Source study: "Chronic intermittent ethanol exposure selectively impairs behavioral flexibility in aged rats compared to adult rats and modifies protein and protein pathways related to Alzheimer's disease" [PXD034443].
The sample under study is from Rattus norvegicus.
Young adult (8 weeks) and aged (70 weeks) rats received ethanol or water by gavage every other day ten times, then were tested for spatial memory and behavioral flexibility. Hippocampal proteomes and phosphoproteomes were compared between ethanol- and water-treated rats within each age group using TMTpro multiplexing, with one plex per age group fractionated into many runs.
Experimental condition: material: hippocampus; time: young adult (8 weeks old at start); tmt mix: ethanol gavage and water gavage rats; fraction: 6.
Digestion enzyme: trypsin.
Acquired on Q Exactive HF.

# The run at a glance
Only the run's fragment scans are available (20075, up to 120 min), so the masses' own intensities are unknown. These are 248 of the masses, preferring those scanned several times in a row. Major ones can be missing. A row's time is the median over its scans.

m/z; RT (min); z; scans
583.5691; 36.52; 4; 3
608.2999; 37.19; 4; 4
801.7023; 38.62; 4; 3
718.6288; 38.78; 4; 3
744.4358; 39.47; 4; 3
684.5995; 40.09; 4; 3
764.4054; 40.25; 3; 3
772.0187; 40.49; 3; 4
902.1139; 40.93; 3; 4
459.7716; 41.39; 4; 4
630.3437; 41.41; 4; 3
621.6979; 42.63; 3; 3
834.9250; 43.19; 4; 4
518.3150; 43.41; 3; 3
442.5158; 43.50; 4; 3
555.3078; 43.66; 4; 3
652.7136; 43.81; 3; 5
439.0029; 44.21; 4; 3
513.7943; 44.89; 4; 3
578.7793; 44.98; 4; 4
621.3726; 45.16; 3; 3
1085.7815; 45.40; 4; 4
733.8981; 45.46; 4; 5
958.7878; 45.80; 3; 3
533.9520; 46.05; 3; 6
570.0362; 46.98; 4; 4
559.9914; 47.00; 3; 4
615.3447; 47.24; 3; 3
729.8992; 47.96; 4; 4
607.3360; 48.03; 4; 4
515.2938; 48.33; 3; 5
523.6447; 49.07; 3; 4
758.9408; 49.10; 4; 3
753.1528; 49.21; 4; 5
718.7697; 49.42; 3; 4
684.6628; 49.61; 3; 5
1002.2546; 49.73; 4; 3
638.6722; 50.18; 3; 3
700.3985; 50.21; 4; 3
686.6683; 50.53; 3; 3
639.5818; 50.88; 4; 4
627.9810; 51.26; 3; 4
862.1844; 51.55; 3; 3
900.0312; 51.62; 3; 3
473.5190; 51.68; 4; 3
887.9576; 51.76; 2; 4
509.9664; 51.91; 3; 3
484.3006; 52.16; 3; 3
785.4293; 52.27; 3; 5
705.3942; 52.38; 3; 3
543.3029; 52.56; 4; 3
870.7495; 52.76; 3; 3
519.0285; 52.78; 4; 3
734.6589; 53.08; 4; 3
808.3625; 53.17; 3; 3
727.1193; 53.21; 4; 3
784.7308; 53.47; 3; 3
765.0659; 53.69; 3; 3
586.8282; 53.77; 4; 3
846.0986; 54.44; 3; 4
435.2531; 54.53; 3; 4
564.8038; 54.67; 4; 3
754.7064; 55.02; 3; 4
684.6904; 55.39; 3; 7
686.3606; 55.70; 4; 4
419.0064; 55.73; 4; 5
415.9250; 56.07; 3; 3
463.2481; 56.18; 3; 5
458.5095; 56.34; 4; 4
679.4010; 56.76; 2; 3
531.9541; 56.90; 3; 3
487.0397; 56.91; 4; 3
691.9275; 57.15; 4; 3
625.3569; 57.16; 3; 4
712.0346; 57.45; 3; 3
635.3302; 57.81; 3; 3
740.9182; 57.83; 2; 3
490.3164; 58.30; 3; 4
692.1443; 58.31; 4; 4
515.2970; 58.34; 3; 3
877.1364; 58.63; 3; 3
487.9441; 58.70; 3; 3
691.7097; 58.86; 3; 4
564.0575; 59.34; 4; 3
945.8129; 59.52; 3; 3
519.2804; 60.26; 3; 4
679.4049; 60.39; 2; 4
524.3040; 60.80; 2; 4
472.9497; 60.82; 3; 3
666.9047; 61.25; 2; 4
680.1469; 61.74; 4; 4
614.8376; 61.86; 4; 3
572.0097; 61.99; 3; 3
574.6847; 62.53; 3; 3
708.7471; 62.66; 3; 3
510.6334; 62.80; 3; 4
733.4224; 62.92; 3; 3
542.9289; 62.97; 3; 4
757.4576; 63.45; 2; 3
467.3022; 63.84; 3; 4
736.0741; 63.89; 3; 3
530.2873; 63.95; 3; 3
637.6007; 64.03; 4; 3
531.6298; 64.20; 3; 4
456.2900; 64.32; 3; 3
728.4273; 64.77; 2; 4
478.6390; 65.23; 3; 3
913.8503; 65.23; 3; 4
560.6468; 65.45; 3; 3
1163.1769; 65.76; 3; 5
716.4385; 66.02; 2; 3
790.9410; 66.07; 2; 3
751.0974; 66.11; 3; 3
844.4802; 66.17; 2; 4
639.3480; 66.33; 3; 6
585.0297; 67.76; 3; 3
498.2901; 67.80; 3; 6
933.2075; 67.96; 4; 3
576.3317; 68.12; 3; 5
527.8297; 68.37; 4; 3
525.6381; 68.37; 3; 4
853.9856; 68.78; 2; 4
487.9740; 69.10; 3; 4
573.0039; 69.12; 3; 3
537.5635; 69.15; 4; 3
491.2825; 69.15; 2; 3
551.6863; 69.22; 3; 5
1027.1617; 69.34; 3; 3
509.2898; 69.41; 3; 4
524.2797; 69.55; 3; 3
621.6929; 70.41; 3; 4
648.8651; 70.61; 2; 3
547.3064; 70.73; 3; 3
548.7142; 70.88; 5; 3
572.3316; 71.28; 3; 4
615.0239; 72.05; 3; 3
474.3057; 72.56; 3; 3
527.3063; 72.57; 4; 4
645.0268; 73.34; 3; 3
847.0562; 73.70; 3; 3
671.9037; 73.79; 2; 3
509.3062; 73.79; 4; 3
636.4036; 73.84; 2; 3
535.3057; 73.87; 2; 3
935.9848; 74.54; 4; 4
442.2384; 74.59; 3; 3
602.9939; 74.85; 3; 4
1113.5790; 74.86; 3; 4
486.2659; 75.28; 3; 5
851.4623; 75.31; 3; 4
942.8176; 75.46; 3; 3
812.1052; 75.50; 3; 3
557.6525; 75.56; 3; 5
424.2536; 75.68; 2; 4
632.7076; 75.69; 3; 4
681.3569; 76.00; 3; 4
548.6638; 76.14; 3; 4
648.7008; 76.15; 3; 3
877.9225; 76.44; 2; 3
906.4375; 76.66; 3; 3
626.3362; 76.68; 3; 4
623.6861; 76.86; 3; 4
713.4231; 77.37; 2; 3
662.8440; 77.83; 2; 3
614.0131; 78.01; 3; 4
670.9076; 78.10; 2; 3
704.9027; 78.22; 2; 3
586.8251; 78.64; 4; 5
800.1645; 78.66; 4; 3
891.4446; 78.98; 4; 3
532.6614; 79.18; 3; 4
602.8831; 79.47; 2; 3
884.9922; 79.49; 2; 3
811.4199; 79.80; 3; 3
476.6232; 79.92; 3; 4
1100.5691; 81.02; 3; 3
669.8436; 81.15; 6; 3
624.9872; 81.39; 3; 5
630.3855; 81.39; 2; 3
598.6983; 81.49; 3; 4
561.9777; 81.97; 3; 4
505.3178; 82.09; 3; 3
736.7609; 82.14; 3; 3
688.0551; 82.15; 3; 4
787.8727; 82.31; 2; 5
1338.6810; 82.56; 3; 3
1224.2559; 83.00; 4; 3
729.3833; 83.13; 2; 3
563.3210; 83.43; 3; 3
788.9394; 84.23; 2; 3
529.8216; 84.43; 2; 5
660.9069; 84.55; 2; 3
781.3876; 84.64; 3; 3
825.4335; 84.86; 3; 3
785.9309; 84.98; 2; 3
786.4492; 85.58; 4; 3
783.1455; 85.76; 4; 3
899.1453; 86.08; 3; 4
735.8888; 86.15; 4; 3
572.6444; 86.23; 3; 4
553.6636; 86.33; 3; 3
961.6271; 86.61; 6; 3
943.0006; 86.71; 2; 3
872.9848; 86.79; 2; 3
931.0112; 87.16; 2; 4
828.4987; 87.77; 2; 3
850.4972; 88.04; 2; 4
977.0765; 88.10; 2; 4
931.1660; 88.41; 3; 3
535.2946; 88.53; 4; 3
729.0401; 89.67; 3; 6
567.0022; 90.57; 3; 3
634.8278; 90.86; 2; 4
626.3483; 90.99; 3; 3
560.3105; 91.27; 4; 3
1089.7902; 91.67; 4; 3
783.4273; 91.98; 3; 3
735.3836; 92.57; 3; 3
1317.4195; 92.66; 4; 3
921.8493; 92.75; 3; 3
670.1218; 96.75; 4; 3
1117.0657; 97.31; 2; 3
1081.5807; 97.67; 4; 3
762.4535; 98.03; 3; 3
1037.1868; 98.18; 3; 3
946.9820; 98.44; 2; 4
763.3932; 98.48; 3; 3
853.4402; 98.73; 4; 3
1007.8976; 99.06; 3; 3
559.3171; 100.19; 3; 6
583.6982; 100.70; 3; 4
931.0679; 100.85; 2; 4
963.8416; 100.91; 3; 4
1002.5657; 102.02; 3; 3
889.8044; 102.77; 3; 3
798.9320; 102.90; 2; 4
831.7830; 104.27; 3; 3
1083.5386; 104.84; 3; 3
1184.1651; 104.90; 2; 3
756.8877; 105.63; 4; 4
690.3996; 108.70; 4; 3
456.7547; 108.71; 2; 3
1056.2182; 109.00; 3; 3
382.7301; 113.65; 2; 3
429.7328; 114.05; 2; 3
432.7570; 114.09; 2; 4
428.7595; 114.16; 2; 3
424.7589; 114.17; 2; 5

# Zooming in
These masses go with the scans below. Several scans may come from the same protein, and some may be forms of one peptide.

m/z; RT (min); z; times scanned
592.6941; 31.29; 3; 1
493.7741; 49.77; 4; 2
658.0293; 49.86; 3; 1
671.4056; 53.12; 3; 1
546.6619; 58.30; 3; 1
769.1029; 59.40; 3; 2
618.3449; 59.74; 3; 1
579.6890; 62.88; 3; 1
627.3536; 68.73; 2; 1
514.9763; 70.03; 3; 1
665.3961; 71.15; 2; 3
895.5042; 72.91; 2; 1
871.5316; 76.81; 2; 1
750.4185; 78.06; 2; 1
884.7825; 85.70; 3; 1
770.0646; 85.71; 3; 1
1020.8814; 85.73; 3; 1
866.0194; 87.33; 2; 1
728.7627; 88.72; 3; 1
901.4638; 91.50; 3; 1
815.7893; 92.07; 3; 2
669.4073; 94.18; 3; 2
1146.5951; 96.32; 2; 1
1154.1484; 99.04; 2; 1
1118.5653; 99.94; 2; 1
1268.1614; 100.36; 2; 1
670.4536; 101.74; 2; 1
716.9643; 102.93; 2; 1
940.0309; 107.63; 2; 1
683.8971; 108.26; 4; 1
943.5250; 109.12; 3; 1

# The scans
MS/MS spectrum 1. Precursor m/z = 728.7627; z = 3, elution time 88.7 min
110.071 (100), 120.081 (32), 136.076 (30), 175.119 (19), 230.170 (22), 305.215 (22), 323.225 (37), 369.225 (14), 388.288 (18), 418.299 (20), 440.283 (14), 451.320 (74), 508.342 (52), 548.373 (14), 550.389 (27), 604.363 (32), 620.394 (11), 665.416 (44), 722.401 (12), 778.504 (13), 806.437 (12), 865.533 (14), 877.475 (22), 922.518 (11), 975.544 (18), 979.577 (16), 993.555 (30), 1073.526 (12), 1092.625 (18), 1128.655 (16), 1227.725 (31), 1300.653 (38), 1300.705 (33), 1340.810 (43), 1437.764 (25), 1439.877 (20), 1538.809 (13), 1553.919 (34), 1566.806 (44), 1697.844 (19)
Possible sequences:
1. K(tmtpro)DSSLSAVLNSIDVK(tmtpro) - 0.90
2. (tmtpro)-KDSSLSAVLNSIDVK(tmtpro) - 0.05
The fragments leave the site open.
Source protein: Ryanodine receptor 2 (Ryr2, B0LPN4)
Assigned peaks (best match):
305.215 → tag ion
451.320 → y1
550.389 → y2
665.416 → y3
722.401 → b4
778.504 → y4
865.533 → y5
922.518 → b6
975.544 → b7-H2O
979.577 → y6
993.555 → b7
1092.625 → b8

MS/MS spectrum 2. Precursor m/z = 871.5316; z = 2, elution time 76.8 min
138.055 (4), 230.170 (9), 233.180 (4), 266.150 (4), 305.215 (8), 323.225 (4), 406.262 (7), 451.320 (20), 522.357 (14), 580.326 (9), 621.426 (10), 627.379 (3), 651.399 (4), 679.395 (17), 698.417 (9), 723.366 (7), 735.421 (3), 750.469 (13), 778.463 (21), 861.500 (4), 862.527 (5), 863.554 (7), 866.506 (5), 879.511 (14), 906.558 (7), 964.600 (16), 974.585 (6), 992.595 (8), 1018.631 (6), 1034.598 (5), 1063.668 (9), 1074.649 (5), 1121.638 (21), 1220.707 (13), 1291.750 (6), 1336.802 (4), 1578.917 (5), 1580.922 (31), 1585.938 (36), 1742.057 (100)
Possible sequences:
1. (tmtpro)-TSSVVTLEVAK(tmtpro) - 0.99
Source protein: Afadin (Afdn, O35889)
Assigned peaks:
305.215 → tag ion
406.262 → b1
451.320 → y1
522.357 → y2
580.326 → b3
621.426 → y3
651.399 → a4
679.395 → b4
750.469 → y4
778.463 → b5
861.500 → b6-H2O
862.527 → p-H2O++
863.554 → y5
879.511 → b6
964.600 → y6
974.585 → b7-H2O
992.595 → b7
1063.668 → y7
1121.638 → b8
1220.707 → b9
1291.750 → b10
1336.802 → y10
1742.057 → p

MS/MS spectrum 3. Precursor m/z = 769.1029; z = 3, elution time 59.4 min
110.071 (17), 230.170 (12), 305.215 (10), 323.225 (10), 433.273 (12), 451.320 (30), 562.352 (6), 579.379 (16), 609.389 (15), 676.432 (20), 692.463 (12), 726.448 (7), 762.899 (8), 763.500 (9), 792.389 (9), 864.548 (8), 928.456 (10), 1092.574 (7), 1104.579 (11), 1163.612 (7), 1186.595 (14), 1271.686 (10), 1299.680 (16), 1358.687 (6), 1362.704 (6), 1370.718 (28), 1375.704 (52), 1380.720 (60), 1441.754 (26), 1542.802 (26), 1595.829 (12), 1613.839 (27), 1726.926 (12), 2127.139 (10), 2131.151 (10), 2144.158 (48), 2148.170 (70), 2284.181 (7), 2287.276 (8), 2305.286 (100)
Possible sequences:
1. (tmtpro)-C(cam)RPGPEGQLAATALQK(tmtpro) - 0.99
Source protein: Rho guanine nucleotide exchange factor 1 (Arhgef1, Q9Z1I6)
Assigned peaks:
305.215 → tag ion
451.320 → y1
562.352 → y2-NH3
579.379 → y2
692.463 → y3
762.899 → b12-H2O++
763.500 → y4
864.548 → y5
1186.595 → b8
1271.686 → a9
1299.680 → b9
1370.718 → b10
1441.754 → b11
1542.802 → b12
1595.829 → b13-H2O
1613.839 → b13
1726.926 → b14
2305.286 → p

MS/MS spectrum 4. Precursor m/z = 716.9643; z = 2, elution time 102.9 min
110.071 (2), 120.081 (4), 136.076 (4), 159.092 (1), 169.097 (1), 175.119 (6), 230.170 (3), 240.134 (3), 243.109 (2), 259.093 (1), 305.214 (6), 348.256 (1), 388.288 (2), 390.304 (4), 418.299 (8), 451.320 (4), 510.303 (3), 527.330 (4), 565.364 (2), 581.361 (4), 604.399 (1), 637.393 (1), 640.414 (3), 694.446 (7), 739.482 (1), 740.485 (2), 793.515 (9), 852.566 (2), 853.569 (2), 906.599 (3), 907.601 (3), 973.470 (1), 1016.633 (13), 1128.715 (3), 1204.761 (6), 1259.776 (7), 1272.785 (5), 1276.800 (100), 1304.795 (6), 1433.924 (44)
Possible sequences:
1. (tmtpro)-IYLVLPAALR - 0.99
Source protein: Solute carrier organic anion transporter family member 1A5 (Slco1a5, O88397)
Assigned peaks:
136.076 → imm. Y
175.119 → y1
305.214 → tag ion
390.304 → a1
418.299 → b1
510.303 → y5-NH3
527.330 → y5
581.361 → b2
640.414 → y6
694.446 → b3
739.482 → y7
793.515 → b4
852.566 → y8
906.599 → b5

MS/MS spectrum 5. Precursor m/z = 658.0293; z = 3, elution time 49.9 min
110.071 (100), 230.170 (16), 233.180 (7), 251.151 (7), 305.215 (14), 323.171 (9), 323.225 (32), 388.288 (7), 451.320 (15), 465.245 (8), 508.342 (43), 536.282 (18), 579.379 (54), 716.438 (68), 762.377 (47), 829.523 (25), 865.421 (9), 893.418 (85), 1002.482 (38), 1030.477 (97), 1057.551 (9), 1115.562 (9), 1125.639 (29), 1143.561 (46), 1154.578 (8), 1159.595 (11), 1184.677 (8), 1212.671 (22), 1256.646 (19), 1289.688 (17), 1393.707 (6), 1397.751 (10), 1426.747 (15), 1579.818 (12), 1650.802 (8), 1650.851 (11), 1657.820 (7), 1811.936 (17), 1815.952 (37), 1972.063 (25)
Possible sequences:
1. (tmtpro)-C(cam)APEMHLIHAGK(tmtpro) - 0.99
Source protein: Ryanodine receptor 2 (Ryr2, B0LPN4)
Assigned peaks:
110.071 → imm. H
251.151 → int(HL)
305.215 → tag ion
451.320 → y1
465.245 → b1
508.342 → y2
536.282 → b2
579.379 → y3
716.438 → y4
762.377 → b4
829.523 → y5
865.421 → a5
893.418 → b5
1002.482 → a6
1030.477 → b6
1115.562 → a7
1143.561 → b7
1256.646 → b8
1393.707 → b9

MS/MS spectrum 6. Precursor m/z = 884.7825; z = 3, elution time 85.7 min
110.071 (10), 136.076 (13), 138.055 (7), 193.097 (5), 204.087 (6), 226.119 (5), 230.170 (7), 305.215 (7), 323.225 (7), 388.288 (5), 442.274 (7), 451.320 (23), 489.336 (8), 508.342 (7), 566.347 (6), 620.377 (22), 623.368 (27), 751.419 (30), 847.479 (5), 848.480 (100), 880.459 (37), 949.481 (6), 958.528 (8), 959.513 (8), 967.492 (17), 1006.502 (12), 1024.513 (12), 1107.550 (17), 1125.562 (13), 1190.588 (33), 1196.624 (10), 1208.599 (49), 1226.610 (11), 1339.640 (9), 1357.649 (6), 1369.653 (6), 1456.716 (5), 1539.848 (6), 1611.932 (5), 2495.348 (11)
Possible sequences:
1. (tmtpro)-ALMMESGTTMVGYQPQGDK(tmtpro) - 0.99
Source protein: Glutamate decarboxylase 1 (Gad1, P18088)
Assigned peaks:
136.076 → imm. Y
226.119 → int(QP)
305.215 → tag ion
451.320 → y1
489.336 → b2
566.347 → y2
620.377 → b3
623.368 → y3
751.419 → b4
848.480 → y5
880.459 → b5
949.481 → b6-H2O
958.528 → y6-H2O
959.513 → y6-NH3
967.492 → b6
1006.502 → b7-H2O
1024.513 → b7
1107.550 → b8-H2O
1125.562 → b8
1196.624 → y8
1208.599 → b9-H2O
1226.610 → b9
1339.640 → b10-H2O
1357.649 → b10
1456.716 → b11

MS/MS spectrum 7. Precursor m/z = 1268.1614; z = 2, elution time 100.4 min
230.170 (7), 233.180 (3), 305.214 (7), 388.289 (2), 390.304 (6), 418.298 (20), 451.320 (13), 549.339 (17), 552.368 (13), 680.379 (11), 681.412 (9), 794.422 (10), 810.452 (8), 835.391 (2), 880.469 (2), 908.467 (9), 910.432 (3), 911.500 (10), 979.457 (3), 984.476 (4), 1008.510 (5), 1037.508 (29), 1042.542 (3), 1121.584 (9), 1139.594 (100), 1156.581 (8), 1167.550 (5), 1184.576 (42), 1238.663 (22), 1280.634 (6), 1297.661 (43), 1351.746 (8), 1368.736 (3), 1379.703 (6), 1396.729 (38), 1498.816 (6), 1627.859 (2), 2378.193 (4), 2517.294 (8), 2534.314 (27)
Possible sequences:
1. (tmtpro)-LMMNNEFIVPMTEETK(tmtpro) - 0.99
Source protein: Ryanodine receptor 2 (Ryr2, B0LPN4)
Assigned peaks:
305.214 → tag ion
390.304 → a1
418.298 → b1
451.320 → y1
549.339 → b2
552.368 → y2
680.379 → b3
681.412 → y3
794.422 → b4
810.452 → y4
880.469 → a5
908.467 → b5
911.500 → y5
1037.508 → b6
1042.542 → y6
1121.584 → y7-H2O
1139.594 → y7
1156.581 → a7
1167.550 → b7-NH3
1184.576 → b7
1238.663 → y8
1280.634 → b8-NH3
1297.661 → b8
1351.746 → y9
1368.736 → a9
1379.703 → b9-NH3
1396.729 → b9
1498.816 → y10
1627.859 → y11

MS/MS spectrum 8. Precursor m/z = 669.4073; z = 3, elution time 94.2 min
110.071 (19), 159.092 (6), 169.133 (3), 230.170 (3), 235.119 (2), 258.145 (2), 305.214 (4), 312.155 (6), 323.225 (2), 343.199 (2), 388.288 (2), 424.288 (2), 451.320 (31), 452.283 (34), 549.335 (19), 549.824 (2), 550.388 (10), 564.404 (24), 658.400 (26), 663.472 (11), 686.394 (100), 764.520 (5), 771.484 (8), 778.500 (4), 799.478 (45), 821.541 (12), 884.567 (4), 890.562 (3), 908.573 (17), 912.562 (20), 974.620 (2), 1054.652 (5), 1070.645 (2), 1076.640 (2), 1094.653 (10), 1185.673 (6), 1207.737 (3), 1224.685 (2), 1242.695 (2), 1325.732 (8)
Possible sequences:
1. (tmtpro)-FPHLLWSGTVLK(tmtpro) - 0.99
Source protein: Phosphatidylinositol 4-kinase alpha (Pi4ka, O08662)
Assigned peaks:
110.071 → imm. H
159.092 → imm. W
235.119 → int(PH)
258.145 → int(GTV)
305.214 → tag ion
424.288 → a1
451.320 → y1
452.283 → b1
549.335 → b2
549.824 → b6++
564.404 → y2
658.400 → a3
663.472 → y3
686.394 → b3
764.520 → y4
771.484 → a4
799.478 → b4
821.541 → y5
884.567 → a5
890.562 → y6-H2O
908.573 → y6
912.562 → b5
1076.640 → y7-H2O
1094.653 → y7
1185.673 → b7
1207.737 → y8
1224.685 → b8-H2O
1242.695 → b8
1325.732 → b9-H2O

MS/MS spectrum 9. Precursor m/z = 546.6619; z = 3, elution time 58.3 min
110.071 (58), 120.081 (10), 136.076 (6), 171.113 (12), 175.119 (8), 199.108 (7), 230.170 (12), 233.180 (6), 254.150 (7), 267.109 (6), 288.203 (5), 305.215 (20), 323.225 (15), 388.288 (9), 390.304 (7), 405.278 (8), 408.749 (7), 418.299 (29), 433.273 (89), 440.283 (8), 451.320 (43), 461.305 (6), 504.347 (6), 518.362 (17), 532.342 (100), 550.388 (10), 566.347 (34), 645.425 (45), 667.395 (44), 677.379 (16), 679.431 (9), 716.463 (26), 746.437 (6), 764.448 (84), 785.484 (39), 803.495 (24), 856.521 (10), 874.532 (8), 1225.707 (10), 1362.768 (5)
Possible sequences:
1. (tmtpro)-QVLASAPTDK(tmtpro) - 0.99
Source protein: Pyrroline-5-carboxylate reductase 3 (Pycr3, A0A8I5Y6S6)
Assigned peaks:
171.113 → int(PT-CO)
199.108 → int(PT)
305.215 → tag ion
405.278 → a1
433.273 → b1
451.320 → y1
504.347 → a2
532.342 → b2
566.347 → y2
645.425 → b3
667.395 → y3
716.463 → b4
746.437 → y4-H2O
764.448 → y4
785.484 → b5-H2O
803.495 → b5
856.521 → b6-H2O
874.532 → b6

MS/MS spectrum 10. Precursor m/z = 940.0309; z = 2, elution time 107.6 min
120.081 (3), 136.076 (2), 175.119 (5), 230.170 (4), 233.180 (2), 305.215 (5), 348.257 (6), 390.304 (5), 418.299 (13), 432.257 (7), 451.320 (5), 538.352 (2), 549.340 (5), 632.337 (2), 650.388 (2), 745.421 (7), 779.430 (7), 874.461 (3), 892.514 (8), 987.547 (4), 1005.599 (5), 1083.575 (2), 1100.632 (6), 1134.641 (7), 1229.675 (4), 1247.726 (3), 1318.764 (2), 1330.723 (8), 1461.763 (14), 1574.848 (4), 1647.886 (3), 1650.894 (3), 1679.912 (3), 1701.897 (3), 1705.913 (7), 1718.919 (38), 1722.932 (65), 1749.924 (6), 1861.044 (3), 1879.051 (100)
Possible sequences:
1. (tmtpro)-LMTEIIELAESGIR - 0.99
Source protein: Ryanodine receptor 2 (Ryr2, B0LPN4)
Assigned peaks:
175.119 → y1
305.215 → tag ion
390.304 → a1
418.299 → b1
432.257 → y4
549.340 → b2
632.337 → y6
650.388 → b3
745.421 → y7
779.430 → b4
874.461 → y8
892.514 → b5
987.547 → y9
1005.599 → b6
1100.632 → y10
1134.641 → b7
1229.675 → y11
1247.726 → b8
1318.764 → b9
1330.723 → y12
1461.763 → y13
1879.051 → p

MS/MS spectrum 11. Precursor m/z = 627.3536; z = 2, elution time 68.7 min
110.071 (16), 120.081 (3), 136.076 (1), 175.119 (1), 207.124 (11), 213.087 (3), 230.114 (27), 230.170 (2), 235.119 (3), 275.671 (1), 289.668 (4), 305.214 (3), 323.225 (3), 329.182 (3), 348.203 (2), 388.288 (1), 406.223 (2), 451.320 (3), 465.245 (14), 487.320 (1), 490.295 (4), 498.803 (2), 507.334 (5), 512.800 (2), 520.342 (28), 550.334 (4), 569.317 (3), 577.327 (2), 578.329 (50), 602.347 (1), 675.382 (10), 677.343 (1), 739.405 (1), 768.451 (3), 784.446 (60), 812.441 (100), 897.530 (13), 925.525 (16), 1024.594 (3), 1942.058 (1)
Possible sequences:
1. (tmtpro)-C(cam)LPHIVPN - 0.99
Source protein: RAB11-binding protein RELCH (Relch, A0A8I5ZRA1)
Assigned peaks:
110.071 → imm. H
207.124 → int(PH-CO)
213.087 → y2-NH3
230.114 → y2
235.119 → int(PH)
305.214 → tag ion
329.182 → y3
348.203 → int(LPH)
465.245 → b1
512.800 → b6++
550.334 → a2
578.329 → b2
675.382 → b3
784.446 → a4
812.441 → b4
897.530 → a5
925.525 → b5
1024.594 → b6

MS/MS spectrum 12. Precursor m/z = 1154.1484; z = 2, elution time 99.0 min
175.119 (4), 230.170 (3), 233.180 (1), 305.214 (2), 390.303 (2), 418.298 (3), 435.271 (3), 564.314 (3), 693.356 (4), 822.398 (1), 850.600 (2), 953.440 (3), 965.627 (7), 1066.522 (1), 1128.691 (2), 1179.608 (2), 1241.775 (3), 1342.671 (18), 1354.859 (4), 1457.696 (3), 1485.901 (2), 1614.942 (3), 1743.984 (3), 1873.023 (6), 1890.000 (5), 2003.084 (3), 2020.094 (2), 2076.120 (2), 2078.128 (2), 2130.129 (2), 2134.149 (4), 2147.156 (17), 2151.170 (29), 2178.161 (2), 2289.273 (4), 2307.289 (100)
Possible sequences:
1. (tmtpro)-IK(tmtpro)DYLLMEEEFIR - 0.99
Source protein: 26S proteasome regulatory subunit 4 (Psmc1, P62193)
Assigned peaks:
175.119 → y1
305.214 → tag ion
390.303 → a1
418.298 → b1
435.271 → y3
564.314 → y4
693.356 → y5
822.398 → y6
850.600 → b2
953.440 → y7
965.627 → b3
1066.522 → y8
1128.691 → b4
1179.608 → y9
1241.775 → b5
1342.671 → y10
1354.859 → b6
1457.696 → y11
1485.901 → b7
1614.942 → b8
1743.984 → b9
1873.023 → b10
1890.000 → y12
2003.084 → b11-NH3
2020.094 → b11
2307.289 → p

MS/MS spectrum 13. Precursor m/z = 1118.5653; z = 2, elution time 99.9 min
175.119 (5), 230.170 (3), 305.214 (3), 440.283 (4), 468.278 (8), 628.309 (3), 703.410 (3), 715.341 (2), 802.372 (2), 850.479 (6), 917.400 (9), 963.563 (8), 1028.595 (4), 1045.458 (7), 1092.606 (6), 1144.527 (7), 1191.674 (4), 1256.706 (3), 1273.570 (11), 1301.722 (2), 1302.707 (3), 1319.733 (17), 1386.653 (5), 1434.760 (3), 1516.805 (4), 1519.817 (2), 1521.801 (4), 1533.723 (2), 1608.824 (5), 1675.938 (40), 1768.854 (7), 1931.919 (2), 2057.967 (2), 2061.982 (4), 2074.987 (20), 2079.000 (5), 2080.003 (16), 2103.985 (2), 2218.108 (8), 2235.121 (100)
Possible sequences:
1. (tmtpro)-YC(cam)SSDQVEIFSSLLQR - 0.99
Source protein: Phosphatidylinositol 4-kinase alpha (Pi4ka, O08662)
Assigned peaks:
175.119 → y1
305.214 → tag ion
440.283 → a1
468.278 → b1
628.309 → b2
703.410 → y6
715.341 → b3
802.372 → b4
850.479 → y7
917.400 → b5
963.563 → y8
1045.458 → b6
1092.606 → y9
1144.527 → b7
1191.674 → y10
1273.570 → b8
1301.722 → y11-H2O
1302.707 → y11-NH3
1319.733 → y11
1386.653 → b9
1434.760 → y12
1521.801 → y13
1533.723 → b10
1608.824 → y14
1768.854 → y15

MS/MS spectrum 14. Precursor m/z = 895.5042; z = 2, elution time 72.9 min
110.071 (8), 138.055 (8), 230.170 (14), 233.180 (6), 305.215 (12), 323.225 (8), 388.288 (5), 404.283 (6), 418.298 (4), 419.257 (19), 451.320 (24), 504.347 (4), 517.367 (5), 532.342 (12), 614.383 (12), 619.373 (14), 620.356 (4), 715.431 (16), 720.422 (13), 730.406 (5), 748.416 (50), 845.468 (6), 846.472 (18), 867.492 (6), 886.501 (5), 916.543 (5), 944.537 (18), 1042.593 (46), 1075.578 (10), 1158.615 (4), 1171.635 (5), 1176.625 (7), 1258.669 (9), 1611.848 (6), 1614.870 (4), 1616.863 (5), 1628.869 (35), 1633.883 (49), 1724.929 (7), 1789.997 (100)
Possible sequences:
1. (tmtpro)-NLSEPVMTYK(tmtpro) - 0.99
Source protein: Oligophrenin-1 (Ophn1, P0CAX5)
Assigned peaks:
305.215 → tag ion
419.257 → b1
451.320 → y1
504.347 → a2
532.342 → b2
614.383 → y2
619.373 → b3
715.431 → y3
720.422 → a4
730.406 → b4-H2O
748.416 → b4
845.468 → b5
846.472 → y4
886.501 → p-H2O++
916.543 → a6
944.537 → b6
1042.593 → y6
1075.578 → b7
1158.615 → b8-H2O
1171.635 → y7
1176.625 → b8
1258.669 → y8
1789.997 → p

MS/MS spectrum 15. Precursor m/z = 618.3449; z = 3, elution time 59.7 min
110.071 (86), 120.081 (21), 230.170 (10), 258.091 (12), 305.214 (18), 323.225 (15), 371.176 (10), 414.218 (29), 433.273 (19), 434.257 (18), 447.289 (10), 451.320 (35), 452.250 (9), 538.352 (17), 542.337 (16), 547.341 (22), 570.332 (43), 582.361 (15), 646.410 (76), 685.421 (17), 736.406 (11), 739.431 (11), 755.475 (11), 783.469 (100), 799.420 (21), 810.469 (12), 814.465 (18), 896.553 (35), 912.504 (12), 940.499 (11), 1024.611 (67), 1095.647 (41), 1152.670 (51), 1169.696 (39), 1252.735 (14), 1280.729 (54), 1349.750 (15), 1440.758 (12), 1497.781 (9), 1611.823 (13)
Possible sequences:
1. (tmtpro)-QHPC(cam)LVEFSK(tmtpro) - 0.99
Source protein: Ryanodine receptor 3 (Ryr3, A0ABK0LPH6)
Assigned peaks:
110.071 → imm. H
120.081 → imm. F
305.214 → tag ion
371.176 → int(PC(cam)L)
433.273 → b1
451.320 → y1
538.352 → y2
542.337 → a2
570.332 → b2
685.421 → y3
814.465 → y4
912.504 → a5
940.499 → b5

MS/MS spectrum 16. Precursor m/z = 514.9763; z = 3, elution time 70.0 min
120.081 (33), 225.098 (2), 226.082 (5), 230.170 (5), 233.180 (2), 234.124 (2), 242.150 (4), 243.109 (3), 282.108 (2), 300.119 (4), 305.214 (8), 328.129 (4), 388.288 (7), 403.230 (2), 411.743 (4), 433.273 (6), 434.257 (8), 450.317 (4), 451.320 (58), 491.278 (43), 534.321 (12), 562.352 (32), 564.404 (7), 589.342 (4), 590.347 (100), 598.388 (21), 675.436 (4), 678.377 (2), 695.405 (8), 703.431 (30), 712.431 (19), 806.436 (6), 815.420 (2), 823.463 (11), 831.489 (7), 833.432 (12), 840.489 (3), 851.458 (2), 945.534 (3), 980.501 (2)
Possible sequences:
1. (tmtpro)-EGVIQNFK(tmtpro) - 0.99
Source protein: Afadin (Afdn, O35889)
Assigned peaks:
120.081 → imm. F
242.150 → int(IQ)
243.109 → int(QN)
305.214 → tag ion
434.257 → b1
451.320 → y1
491.278 → b2
562.352 → a3
590.347 → b3
598.388 → y2
675.436 → a4
695.405 → y3-NH3
703.431 → b4
712.431 → y3
823.463 → y4-NH3
831.489 → b5
840.489 → y4
945.534 → b6

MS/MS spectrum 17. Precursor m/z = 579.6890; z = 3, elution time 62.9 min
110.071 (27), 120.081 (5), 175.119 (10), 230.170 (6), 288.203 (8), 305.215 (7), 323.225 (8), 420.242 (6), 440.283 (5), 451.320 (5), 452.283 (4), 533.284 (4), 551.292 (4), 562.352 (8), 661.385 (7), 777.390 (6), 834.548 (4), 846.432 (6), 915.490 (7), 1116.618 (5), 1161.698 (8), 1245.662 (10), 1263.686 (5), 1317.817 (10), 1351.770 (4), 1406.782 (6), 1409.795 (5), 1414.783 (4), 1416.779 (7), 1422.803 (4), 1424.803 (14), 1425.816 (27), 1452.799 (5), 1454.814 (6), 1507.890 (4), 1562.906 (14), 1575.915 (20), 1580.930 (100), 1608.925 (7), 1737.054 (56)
Possible sequences:
1. (tmtpro)-DLQIENLK(tmtpro)R - 0.90
Source protein: Huntingtin-interacting protein 1-related protein (Hip1r, Q99PW9)
Assigned peaks:
175.119 → y1
305.215 → tag ion
420.242 → b1
661.385 → b3
834.548 → y4
1317.817 → y8
1737.054 → p

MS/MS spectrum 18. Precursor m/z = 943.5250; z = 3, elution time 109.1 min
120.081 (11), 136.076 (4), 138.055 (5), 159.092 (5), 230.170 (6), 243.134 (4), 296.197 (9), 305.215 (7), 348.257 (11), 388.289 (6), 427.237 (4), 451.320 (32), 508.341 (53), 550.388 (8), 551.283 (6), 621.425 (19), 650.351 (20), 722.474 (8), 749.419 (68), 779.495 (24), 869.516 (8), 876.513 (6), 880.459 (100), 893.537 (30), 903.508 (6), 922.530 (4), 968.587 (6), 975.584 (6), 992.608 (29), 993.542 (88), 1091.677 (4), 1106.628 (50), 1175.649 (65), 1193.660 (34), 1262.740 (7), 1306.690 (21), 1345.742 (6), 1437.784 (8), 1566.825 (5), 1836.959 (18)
Possible sequences:
1. (tmtpro)-DMVVMLLSMLEGNVVNGTIGK(tmtpro) - 0.99
Source protein: Ryanodine receptor 2 (Ryr2, B0LPN4)
Assigned peaks:
243.134 → int(LE)
305.215 → tag ion
451.320 → y1
508.341 → y2
551.283 → b2
621.425 → y3
650.351 → b3
722.474 → y4
749.419 → b4
779.495 → y5
876.513 → y6-NH3
880.459 → b5
893.537 → y6
975.584 → y7-NH3
992.608 → y7
993.542 → b6
1091.677 → y8
1106.628 → b7
1175.649 → b8-H2O
1193.660 → b8
1262.740 → y10
1306.690 → b9-H2O
1437.784 → b10
1566.825 → b11
1836.959 → b14

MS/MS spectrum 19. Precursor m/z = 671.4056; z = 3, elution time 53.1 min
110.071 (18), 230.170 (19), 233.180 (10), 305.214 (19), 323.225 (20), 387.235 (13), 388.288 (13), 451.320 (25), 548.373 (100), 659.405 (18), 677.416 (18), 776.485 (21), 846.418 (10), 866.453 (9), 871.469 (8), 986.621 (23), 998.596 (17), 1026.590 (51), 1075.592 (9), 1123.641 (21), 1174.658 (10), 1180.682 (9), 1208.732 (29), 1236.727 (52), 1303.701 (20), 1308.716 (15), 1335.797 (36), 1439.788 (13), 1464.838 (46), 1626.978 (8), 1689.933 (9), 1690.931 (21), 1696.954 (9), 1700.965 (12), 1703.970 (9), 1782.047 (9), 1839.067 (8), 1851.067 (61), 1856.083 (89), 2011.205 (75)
Possible sequences:
1. (tmtpro)-K(tmtpro)C(cam)EPIVEPK(tmtpro) - 0.99
Source protein: P2X purinoceptor 7 (P2rx7, Q64663)
Assigned peaks:
305.214 → tag ion
451.320 → y1
548.373 → y2
659.405 → y3-H2O
677.416 → y3
776.485 → y4
986.621 → y6
998.596 → a3
1026.590 → b3
1123.641 → b4
1208.732 → a5
1236.727 → b5
1335.797 → b6
1464.838 → b7

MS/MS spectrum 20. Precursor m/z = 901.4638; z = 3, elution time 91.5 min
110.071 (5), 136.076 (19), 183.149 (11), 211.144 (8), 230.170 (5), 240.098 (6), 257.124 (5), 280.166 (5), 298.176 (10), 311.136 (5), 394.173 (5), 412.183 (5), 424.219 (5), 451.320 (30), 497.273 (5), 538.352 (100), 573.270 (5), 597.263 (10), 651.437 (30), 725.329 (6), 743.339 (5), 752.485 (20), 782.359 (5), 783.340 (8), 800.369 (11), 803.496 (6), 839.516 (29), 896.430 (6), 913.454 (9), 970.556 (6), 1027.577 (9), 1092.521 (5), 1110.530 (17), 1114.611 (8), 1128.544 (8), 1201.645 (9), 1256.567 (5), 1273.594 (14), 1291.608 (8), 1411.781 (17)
Possible sequences:
1. QQATQGWINTYPLSSGMSTISK(tmtpro) - 0.99
Source protein: Phosphatidylinositol 4-kinase alpha (Pi4ka, O08662)
Assigned peaks:
136.076 → imm. Y
183.149 → int(PL-CO)
211.144 → int(PL)
240.098 → b2-NH3
257.124 → b2
280.166 → int(PLS-H2O)
298.176 → int(PLS)
311.136 → b3-NH3
412.183 → b4-NH3
451.320 → y1
538.352 → y2
573.270 → int(PLSSGM)
597.263 → b6-NH3
651.437 → y3
752.485 → y4
782.359 → b7-H2O
783.340 → b7-NH3
800.369 → b7
839.516 → y5
896.430 → b8-NH3
913.454 → b8
970.556 → y6
1027.577 → y7
1110.530 → b10-H2O
1114.611 → y8
1128.544 → b10
1201.645 → y9
1273.594 → b11-H2O
1291.608 → b11
1411.781 → y11

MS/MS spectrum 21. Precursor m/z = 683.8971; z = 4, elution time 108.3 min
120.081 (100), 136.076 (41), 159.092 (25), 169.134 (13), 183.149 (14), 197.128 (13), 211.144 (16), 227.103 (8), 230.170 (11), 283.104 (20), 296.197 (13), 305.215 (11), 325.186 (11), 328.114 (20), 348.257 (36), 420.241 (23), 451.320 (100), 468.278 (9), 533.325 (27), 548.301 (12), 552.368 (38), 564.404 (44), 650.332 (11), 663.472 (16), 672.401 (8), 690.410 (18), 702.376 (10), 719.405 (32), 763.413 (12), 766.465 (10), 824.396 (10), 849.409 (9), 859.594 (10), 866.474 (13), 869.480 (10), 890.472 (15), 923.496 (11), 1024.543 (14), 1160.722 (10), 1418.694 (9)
Possible sequences:
1. (tmtpro)-GLNTIPLFVQLLYSPIENIQR - 0.60
2. something unlisted - 0.40
Source protein: Catenin beta-1 (Ctnnb1, Q9WU82), if the peptide is right
Assigned peaks:
120.081 → imm. F
136.076 → imm. Y
305.215 → tag ion
672.401 → b4-H2O
690.410 → b4
869.480 → y7
1160.722 → b8

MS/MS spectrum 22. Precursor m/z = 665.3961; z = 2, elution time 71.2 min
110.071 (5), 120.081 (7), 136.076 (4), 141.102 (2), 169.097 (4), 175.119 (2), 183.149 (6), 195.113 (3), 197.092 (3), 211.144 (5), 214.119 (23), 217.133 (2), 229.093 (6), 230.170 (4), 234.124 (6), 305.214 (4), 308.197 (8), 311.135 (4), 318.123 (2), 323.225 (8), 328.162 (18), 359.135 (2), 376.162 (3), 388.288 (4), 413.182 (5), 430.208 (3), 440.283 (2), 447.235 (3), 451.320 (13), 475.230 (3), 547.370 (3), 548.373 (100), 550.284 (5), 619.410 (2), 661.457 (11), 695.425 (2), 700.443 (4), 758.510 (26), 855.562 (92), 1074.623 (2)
Possible sequences:
1. VNNFPPLPK(tmtpro) - 0.99
Source protein: Secretory carrier-associated membrane protein 5 (Scamp5, Q9JKE3)
Assigned peaks:
120.081 → imm. F
183.149 → int(PL-CO)
195.113 → int(PP)
197.092 → b2-NH3
211.144 → int(PL)
214.119 → b2
229.093 → int(NN)
305.214 → tag ion
308.197 → int(PPL)
311.135 → b3-NH3
328.162 → b3
376.162 → int(NNF)
447.235 → a4
451.320 → y1
475.230 → b4
548.373 → y2
661.457 → y3
758.510 → y4
855.562 → y5

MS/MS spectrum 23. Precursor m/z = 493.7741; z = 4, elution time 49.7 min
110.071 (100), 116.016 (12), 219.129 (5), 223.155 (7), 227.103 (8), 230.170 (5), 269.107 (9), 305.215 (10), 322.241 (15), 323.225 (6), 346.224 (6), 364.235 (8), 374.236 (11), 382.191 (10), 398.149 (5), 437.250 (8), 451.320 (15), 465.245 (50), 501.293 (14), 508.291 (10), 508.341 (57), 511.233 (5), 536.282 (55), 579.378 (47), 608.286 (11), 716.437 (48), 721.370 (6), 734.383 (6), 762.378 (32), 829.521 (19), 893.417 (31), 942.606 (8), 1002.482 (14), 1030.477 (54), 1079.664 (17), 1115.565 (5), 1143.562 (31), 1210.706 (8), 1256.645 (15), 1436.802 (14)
The same neutral mass as scan 5, in a different charge state and at about the same time. Recurring here: that scan's b6, b7, b8, y1, y2, y3, y4 and y5.
Possible sequences:
1. (tmtpro)-C(cam)APEMHLIHAGK(tmtpro) - 0.99
Source protein: Ryanodine receptor 2 (Ryr2, B0LPN4)
Assigned peaks:
110.071 → imm. H
227.103 → int(PE)
269.107 → int(MH)
305.215 → tag ion
364.235 → int(HLI)
382.191 → int(MHL)
398.149 → int(EMH)
437.250 → a1
451.320 → y1
465.245 → b1
501.293 → int(HLIH)
508.291 → a2
508.341 → y2
511.233 → int(EMHL)
536.282 → b2
579.378 → y3
608.286 → int(PEMHL)
716.437 → y4
721.370 → int(PEMHLI)
734.383 → a4
762.378 → b4
829.521 → y5
893.417 → b5
942.606 → y6
1002.482 → a6
1030.477 → b6
1079.664 → y7
1115.565 → a7
1143.562 → b7
1210.706 → y8
1256.645 → b8
1436.802 → y10

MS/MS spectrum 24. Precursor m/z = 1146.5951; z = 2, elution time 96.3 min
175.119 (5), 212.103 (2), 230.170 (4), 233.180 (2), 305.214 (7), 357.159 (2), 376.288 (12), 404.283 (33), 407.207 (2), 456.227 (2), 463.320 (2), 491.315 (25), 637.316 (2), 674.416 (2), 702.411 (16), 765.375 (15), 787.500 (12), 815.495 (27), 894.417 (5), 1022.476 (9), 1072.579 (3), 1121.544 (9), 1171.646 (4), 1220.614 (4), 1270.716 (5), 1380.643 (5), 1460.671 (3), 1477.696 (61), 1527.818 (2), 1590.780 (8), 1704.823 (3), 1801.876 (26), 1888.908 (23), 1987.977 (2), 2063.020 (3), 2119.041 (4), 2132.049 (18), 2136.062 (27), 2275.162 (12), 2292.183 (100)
Possible sequences:
1. (tmtpro)-VSPNLPC(cam)VVQEGAMVMTR - 0.99
Source protein: Pyrroline-5-carboxylate reductase 3 (Pycr3, A0A8I5Y6S6)
Assigned peaks:
175.119 → y1
212.103 → int(PN)
305.214 → tag ion
357.159 → int(PC(cam)V)
376.288 → a1
404.283 → b1
407.207 → y3
456.227 → int(PC(cam)VV)
463.320 → a2
491.315 → b2
637.316 → y5
674.416 → a4
702.411 → b4
765.375 → y7
787.500 → a5
815.495 → b5
894.417 → y8
1022.476 → y9
1072.579 → b7
1121.544 → y10
1171.646 → b8
1220.614 → y11
1270.716 → b9
1380.643 → y12
1460.671 → y13-NH3
1477.696 → y13
1527.818 → b11
1590.780 → y14
1704.823 → y15
1801.876 → y16
1888.908 → y17
2292.183 → p

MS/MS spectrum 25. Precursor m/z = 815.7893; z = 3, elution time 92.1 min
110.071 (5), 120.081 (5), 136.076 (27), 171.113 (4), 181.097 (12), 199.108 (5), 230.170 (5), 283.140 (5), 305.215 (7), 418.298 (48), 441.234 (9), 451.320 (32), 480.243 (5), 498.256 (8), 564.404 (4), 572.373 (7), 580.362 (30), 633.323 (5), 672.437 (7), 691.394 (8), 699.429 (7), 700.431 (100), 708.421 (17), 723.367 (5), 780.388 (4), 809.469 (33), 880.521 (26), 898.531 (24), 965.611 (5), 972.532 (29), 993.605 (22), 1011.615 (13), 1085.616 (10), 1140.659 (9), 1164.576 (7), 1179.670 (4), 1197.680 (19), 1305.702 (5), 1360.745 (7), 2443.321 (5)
Possible sequences:
1. (tmtpro)-LPGQPTIEGYLYTQEK(tmtpro) - 0.99
Source protein: Oligophrenin-1 (Ophn1, P0CAX5)
Assigned peaks:
136.076 → imm. Y
171.113 → int(PT-CO)
181.097 → int(PT-H2O)
199.108 → int(PT)
283.140 → int(PGQ)
305.215 → tag ion
418.298 → b1
441.234 → int(PTIE)
451.320 → y1
498.256 → int(PTIEG)
572.373 → b3
580.362 → y2
672.437 → a4
691.394 → y3-NH3
700.431 → b4
708.421 → y3
809.469 → y4
880.521 → b6-H2O
898.531 → b6
972.532 → y5
993.605 → b7-H2O
1011.615 → b7
1085.616 → y6
1140.659 → b8
1179.670 → b9-H2O
1197.680 → b9
1305.702 → y8
1360.745 → b10

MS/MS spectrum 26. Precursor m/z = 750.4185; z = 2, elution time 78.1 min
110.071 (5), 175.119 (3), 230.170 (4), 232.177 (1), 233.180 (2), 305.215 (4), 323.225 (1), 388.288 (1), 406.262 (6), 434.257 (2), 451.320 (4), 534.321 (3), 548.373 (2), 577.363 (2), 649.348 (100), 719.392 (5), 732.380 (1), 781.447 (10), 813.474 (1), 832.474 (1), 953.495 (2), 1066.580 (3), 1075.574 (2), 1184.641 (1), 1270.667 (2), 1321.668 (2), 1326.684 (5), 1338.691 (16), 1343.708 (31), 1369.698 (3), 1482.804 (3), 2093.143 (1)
Possible sequences:
1. (tmtpro)-EIGDLWGHLR - 0.99
Source protein: Huntingtin-interacting protein 1-related protein (Hip1r, Q99PW9)
Assigned peaks:
110.071 → imm. H
175.119 → y1
305.215 → tag ion
406.262 → a1
434.257 → b1
719.392 → b4
781.447 → y6
832.474 → b5
953.495 → y8
1066.580 → y9
1075.574 → b7

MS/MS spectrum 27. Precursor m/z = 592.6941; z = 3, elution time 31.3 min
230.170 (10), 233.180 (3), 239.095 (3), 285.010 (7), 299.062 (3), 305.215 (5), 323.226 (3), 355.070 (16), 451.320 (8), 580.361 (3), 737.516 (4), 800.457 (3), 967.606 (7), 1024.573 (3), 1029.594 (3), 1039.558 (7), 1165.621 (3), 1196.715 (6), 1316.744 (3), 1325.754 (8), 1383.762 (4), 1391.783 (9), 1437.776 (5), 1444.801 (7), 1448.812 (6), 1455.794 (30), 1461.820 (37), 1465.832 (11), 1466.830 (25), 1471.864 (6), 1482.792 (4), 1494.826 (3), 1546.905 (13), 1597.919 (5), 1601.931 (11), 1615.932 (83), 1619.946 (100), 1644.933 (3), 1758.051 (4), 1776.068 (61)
Possible sequences:
1. (tmtpro)-K(tmtpro)TETQEK(tmtpro) - 0.90
Source protein: Thymosin beta-10 (Tmsb10, P63312) (or a close relative)
Assigned peaks:
305.215 → tag ion
451.320 → y1
580.361 → y2
737.516 → b1
967.606 → b3
1039.558 → y6
1196.715 → b5
1325.754 → b6
1776.068 → p

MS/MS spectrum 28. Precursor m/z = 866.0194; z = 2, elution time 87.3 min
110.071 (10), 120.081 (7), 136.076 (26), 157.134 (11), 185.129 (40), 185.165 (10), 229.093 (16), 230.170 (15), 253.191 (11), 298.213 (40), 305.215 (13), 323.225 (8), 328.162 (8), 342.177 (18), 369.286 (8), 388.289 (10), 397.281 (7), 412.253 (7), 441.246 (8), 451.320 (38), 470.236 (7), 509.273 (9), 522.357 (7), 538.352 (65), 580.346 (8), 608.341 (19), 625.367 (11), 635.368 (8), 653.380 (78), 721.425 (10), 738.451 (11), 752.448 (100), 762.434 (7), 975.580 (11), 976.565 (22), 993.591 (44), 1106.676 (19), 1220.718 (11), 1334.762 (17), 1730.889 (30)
Possible sequences:
1. LALVNNLQIVDSK(tmtpro) - 0.99
Source protein: RAB11-binding protein RELCH (Relch, A0A8I5ZRA1)
Assigned peaks:
157.134 → a2
185.129 → b2
229.093 → int(NN)
298.213 → b3
305.215 → tag ion
328.162 → int(VNN)
342.177 → int(NNL)
369.286 → a4
397.281 → b4
441.246 → int(LVNN)
451.320 → y1
470.236 → int(NNLQ)
538.352 → y2
608.341 → b6-NH3
625.367 → b6
635.368 → y3-H2O
653.380 → y3
721.425 → b7-NH3
738.451 → b7
752.448 → y4
975.580 → y6-H2O
976.565 → y6-NH3
993.591 → y6
1106.676 → y7
1220.718 → y8
1334.762 → y9

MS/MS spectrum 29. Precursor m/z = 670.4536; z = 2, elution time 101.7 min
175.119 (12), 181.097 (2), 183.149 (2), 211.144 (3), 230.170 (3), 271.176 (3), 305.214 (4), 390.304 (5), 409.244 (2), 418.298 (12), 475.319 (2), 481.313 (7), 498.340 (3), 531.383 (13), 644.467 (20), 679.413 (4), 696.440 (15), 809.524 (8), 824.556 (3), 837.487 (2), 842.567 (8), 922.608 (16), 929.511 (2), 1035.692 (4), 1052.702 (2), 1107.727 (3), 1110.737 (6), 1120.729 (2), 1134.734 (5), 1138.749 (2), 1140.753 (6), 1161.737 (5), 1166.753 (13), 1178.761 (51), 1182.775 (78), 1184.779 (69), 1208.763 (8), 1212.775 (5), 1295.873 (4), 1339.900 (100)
Possible sequences:
1. (tmtpro)-LLLPTPLLR - 0.99
Source protein: Phospholipid phosphatase related 2 (Plppr2, F1LR33)
Assigned peaks:
175.119 → y1
271.176 → y2-NH3
305.214 → tag ion
390.304 → a1
409.244 → int(LPTP)
418.298 → b1
481.313 → y4-NH3
498.340 → y4
531.383 → b2
644.467 → b3
679.413 → y6-NH3
696.440 → y6
809.524 → y7
824.556 → b5-H2O
842.567 → b5
922.608 → y8
1052.702 → b7
1339.900 → p

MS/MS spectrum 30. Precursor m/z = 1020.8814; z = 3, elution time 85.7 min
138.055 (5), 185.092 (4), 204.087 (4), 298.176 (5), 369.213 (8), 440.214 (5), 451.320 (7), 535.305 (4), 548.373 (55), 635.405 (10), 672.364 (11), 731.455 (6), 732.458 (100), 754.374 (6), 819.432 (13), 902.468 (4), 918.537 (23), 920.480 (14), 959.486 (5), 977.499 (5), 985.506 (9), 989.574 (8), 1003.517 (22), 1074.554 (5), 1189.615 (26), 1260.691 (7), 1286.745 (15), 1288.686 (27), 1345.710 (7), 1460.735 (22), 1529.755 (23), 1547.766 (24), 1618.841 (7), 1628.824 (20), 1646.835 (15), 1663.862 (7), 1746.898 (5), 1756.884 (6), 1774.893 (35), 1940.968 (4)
Possible sequences:
1. (tmtpro)-TEHFTTPAVGDSVQPSLAWPSPK(tmtpro) - 0.99
Source protein: RAB11-binding protein RELCH (Relch, A0A8I5ZRA1)
Assigned peaks:
185.092 → int(PS)
298.176 → int(PSL)
369.213 → int(TPAV)
440.214 → int(PAVGD)
451.320 → y1
535.305 → b2
548.373 → y2
635.405 → y3
672.364 → b3
732.458 → y4
819.432 → b4
902.468 → b5-H2O
918.537 → y5
920.480 → b5
989.574 → y6
1003.517 → b6-H2O
1189.615 → b8
1260.691 → a9
1286.745 → y9
1288.686 → b9
1345.710 → b10
1460.735 → b11
1529.755 → b12-H2O
1547.766 → b12
1618.841 → a13
1628.824 → b13-H2O
1646.835 → b13
1746.898 → a14
1756.884 → b14-H2O
1774.893 → b14
1940.968 → b16-H2O

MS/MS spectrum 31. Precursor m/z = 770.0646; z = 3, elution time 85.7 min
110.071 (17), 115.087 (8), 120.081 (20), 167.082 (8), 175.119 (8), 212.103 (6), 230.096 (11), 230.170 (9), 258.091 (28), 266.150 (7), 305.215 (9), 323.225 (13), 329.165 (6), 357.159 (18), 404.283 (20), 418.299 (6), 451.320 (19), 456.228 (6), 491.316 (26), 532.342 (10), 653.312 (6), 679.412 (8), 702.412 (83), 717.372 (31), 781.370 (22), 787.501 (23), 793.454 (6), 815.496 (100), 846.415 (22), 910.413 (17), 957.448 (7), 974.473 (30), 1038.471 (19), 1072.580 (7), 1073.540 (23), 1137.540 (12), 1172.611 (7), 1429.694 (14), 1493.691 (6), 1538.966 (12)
Compared with scan 24, this peptide measures about 16.00 Da heavier. Recurring here: scan 24's b1, b2, b4, b5, b7 and y1. Shifted by that mass: scan 24's y5 to 653.312, y7 to 781.370, y8 to 910.413, y9 to 1038.471, y10 to 1137.540.
Possible sequences:
1. (tmtpro)-VSPNLPC(cam)VVQEGAMVM(ox)TR - 0.65
2. (tmtpro)-VSPNLPC(cam)VVQEGAM(ox)VMTR - 0.30
The fragments leave the site open.
Source protein: Pyrroline-5-carboxylate reductase 3 (Pycr3, A0A8I5Y6S6)
Assigned peaks (best match):
175.119 → y1
212.103 → y3++
230.096 → int(PC(cam)-CO)
258.091 → int(PC(cam))
305.215 → tag ion
357.159 → int(PC(cam)V)
404.283 → b1
456.228 → int(PC(cam)VV)
491.316 → b2
653.312 → y5
702.412 → b4
717.372 → y7-CH4SO
781.370 → y7
787.501 → a5
815.496 → b5
846.415 → y8-CH4SO
910.413 → y8
974.473 → y9-CH4SO
1038.471 → y9
1072.580 → b7
1073.540 → y10-CH4SO
1137.540 → y10
1172.611 → y11-CH4SO
1429.694 → y13-CH4SO
1493.691 → y13

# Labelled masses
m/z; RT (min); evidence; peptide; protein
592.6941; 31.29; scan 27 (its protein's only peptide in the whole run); (tmtpro)-K(tmtpro)TETQEK(tmtpro); Tmsb10 (or a close relative) (rests on one peptide)
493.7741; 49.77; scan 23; (tmtpro)-C(cam)APEMHLIHAGK(tmtpro); Ryr2
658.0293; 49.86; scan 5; (tmtpro)-C(cam)APEMHLIHAGK(tmtpro); Ryr2
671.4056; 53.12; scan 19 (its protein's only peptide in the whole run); (tmtpro)-K(tmtpro)C(cam)EPIVEPK(tmtpro); P2rx7 (rests on one peptide)
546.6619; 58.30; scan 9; (tmtpro)-QVLASAPTDK(tmtpro); Pycr3
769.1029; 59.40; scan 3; (tmtpro)-C(cam)RPGPEGQLAATALQK(tmtpro); Arhgef1
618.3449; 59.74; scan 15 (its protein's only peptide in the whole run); (tmtpro)-QHPC(cam)LVEFSK(tmtpro); Ryr3 (rests on one peptide)
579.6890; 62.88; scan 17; (tmtpro)-DLQIENLK(tmtpro)R; Hip1r
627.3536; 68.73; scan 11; (tmtpro)-C(cam)LPHIVPN; Relch
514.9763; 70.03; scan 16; (tmtpro)-EGVIQNFK(tmtpro); Afdn
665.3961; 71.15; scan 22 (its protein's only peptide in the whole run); VNNFPPLPK(tmtpro); Scamp5 (rests on one peptide)
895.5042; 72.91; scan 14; (tmtpro)-NLSEPVMTYK(tmtpro); Ophn1
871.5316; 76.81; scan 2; (tmtpro)-TSSVVTLEVAK(tmtpro); Afdn
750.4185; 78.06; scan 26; (tmtpro)-EIGDLWGHLR; Hip1r
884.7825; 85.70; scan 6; (tmtpro)-ALMMESGTTMVGYQPQGDK(tmtpro); Gad1
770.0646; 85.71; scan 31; (tmtpro)-VSPNLPC(cam)VVQEGAMVM(ox)TR (site uncertain); Pycr3
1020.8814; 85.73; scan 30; (tmtpro)-TEHFTTPAVGDSVQPSLAWPSPK(tmtpro); Relch
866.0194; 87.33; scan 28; LALVNNLQIVDSK(tmtpro); Relch
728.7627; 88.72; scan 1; K(tmtpro)DSSLSAVLNSIDVK(tmtpro) (site uncertain); Ryr2
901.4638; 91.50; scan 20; QQATQGWINTYPLSSGMSTISK(tmtpro); Pi4ka
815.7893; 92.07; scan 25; (tmtpro)-LPGQPTIEGYLYTQEK(tmtpro); Ophn1
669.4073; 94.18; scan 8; (tmtpro)-FPHLLWSGTVLK(tmtpro); Pi4ka
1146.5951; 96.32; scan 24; (tmtpro)-VSPNLPC(cam)VVQEGAMVMTR; Pycr3
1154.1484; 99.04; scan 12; (tmtpro)-IK(tmtpro)DYLLMEEEFIR; Psmc1
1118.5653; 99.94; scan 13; (tmtpro)-YC(cam)SSDQVEIFSSLLQR; Pi4ka
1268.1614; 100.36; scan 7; (tmtpro)-LMMNNEFIVPMTEETK(tmtpro); Ryr2
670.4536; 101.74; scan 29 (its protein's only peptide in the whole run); (tmtpro)-LLLPTPLLR; Plppr2 (rests on one peptide)
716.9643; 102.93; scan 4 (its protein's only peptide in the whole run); (tmtpro)-IYLVLPAALR; Slco1a5 (rests on one peptide)
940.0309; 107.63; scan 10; (tmtpro)-LMTEIIELAESGIR; Ryr2
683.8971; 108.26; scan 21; (tmtpro)-GLNTIPLFVQLLYSPIENIQR (uncertain); Ctnnb1, if the peptide is right
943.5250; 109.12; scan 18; (tmtpro)-DMVVMLLSMLEGNVVNGTIGK(tmtpro); Ryr2

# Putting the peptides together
- Scans 1, 5, 7, 10, 18 and 23: 5 peptides of Ryanodine receptor 2 (Ryr2, B0LPN4). These scans cover residues 1713-1728, 2394-2405, 3206-3219, 3965-3985 and 4678-4692 of its 4955 residues.
- Scans 2 and 16: 2 peptides of Afadin (Afdn, O35889). These scans cover residues 151-158 and 1088-1098 of its 1829 residues.
- Scans 8, 13 and 20: 3 peptides of Phosphatidylinositol 4-kinase alpha (Pi4ka, O08662). These scans cover residues 991-1002, 1305-1320 and 1440-1461 of its 2096 residues.
- Scans 9, 24 and 31: 2 peptides of Pyrroline-5-carboxylate reductase 3 (Pycr3, A0A8I5Y6S6). These scans cover residues 37-46 and 123-140 of its 554 residues.
- Scans 11, 28 and 30: 3 peptides of RAB11-binding protein RELCH (Relch, A0A8I5ZRA1). These scans cover residues 392-414, 528-535 and 1103-1115 of its 1226 residues.
- Scans 14 and 25: 2 peptides of Oligophrenin-1 (Ophn1, P0CAX5). These scans cover residues 262-277 and 455-464 of its 802 residues.
- Scans 17 and 26: 2 peptides of Huntingtin-interacting protein 1-related protein (Hip1r, Q99PW9). These scans cover residues 126-135 and 366-374 of its 1079 residues.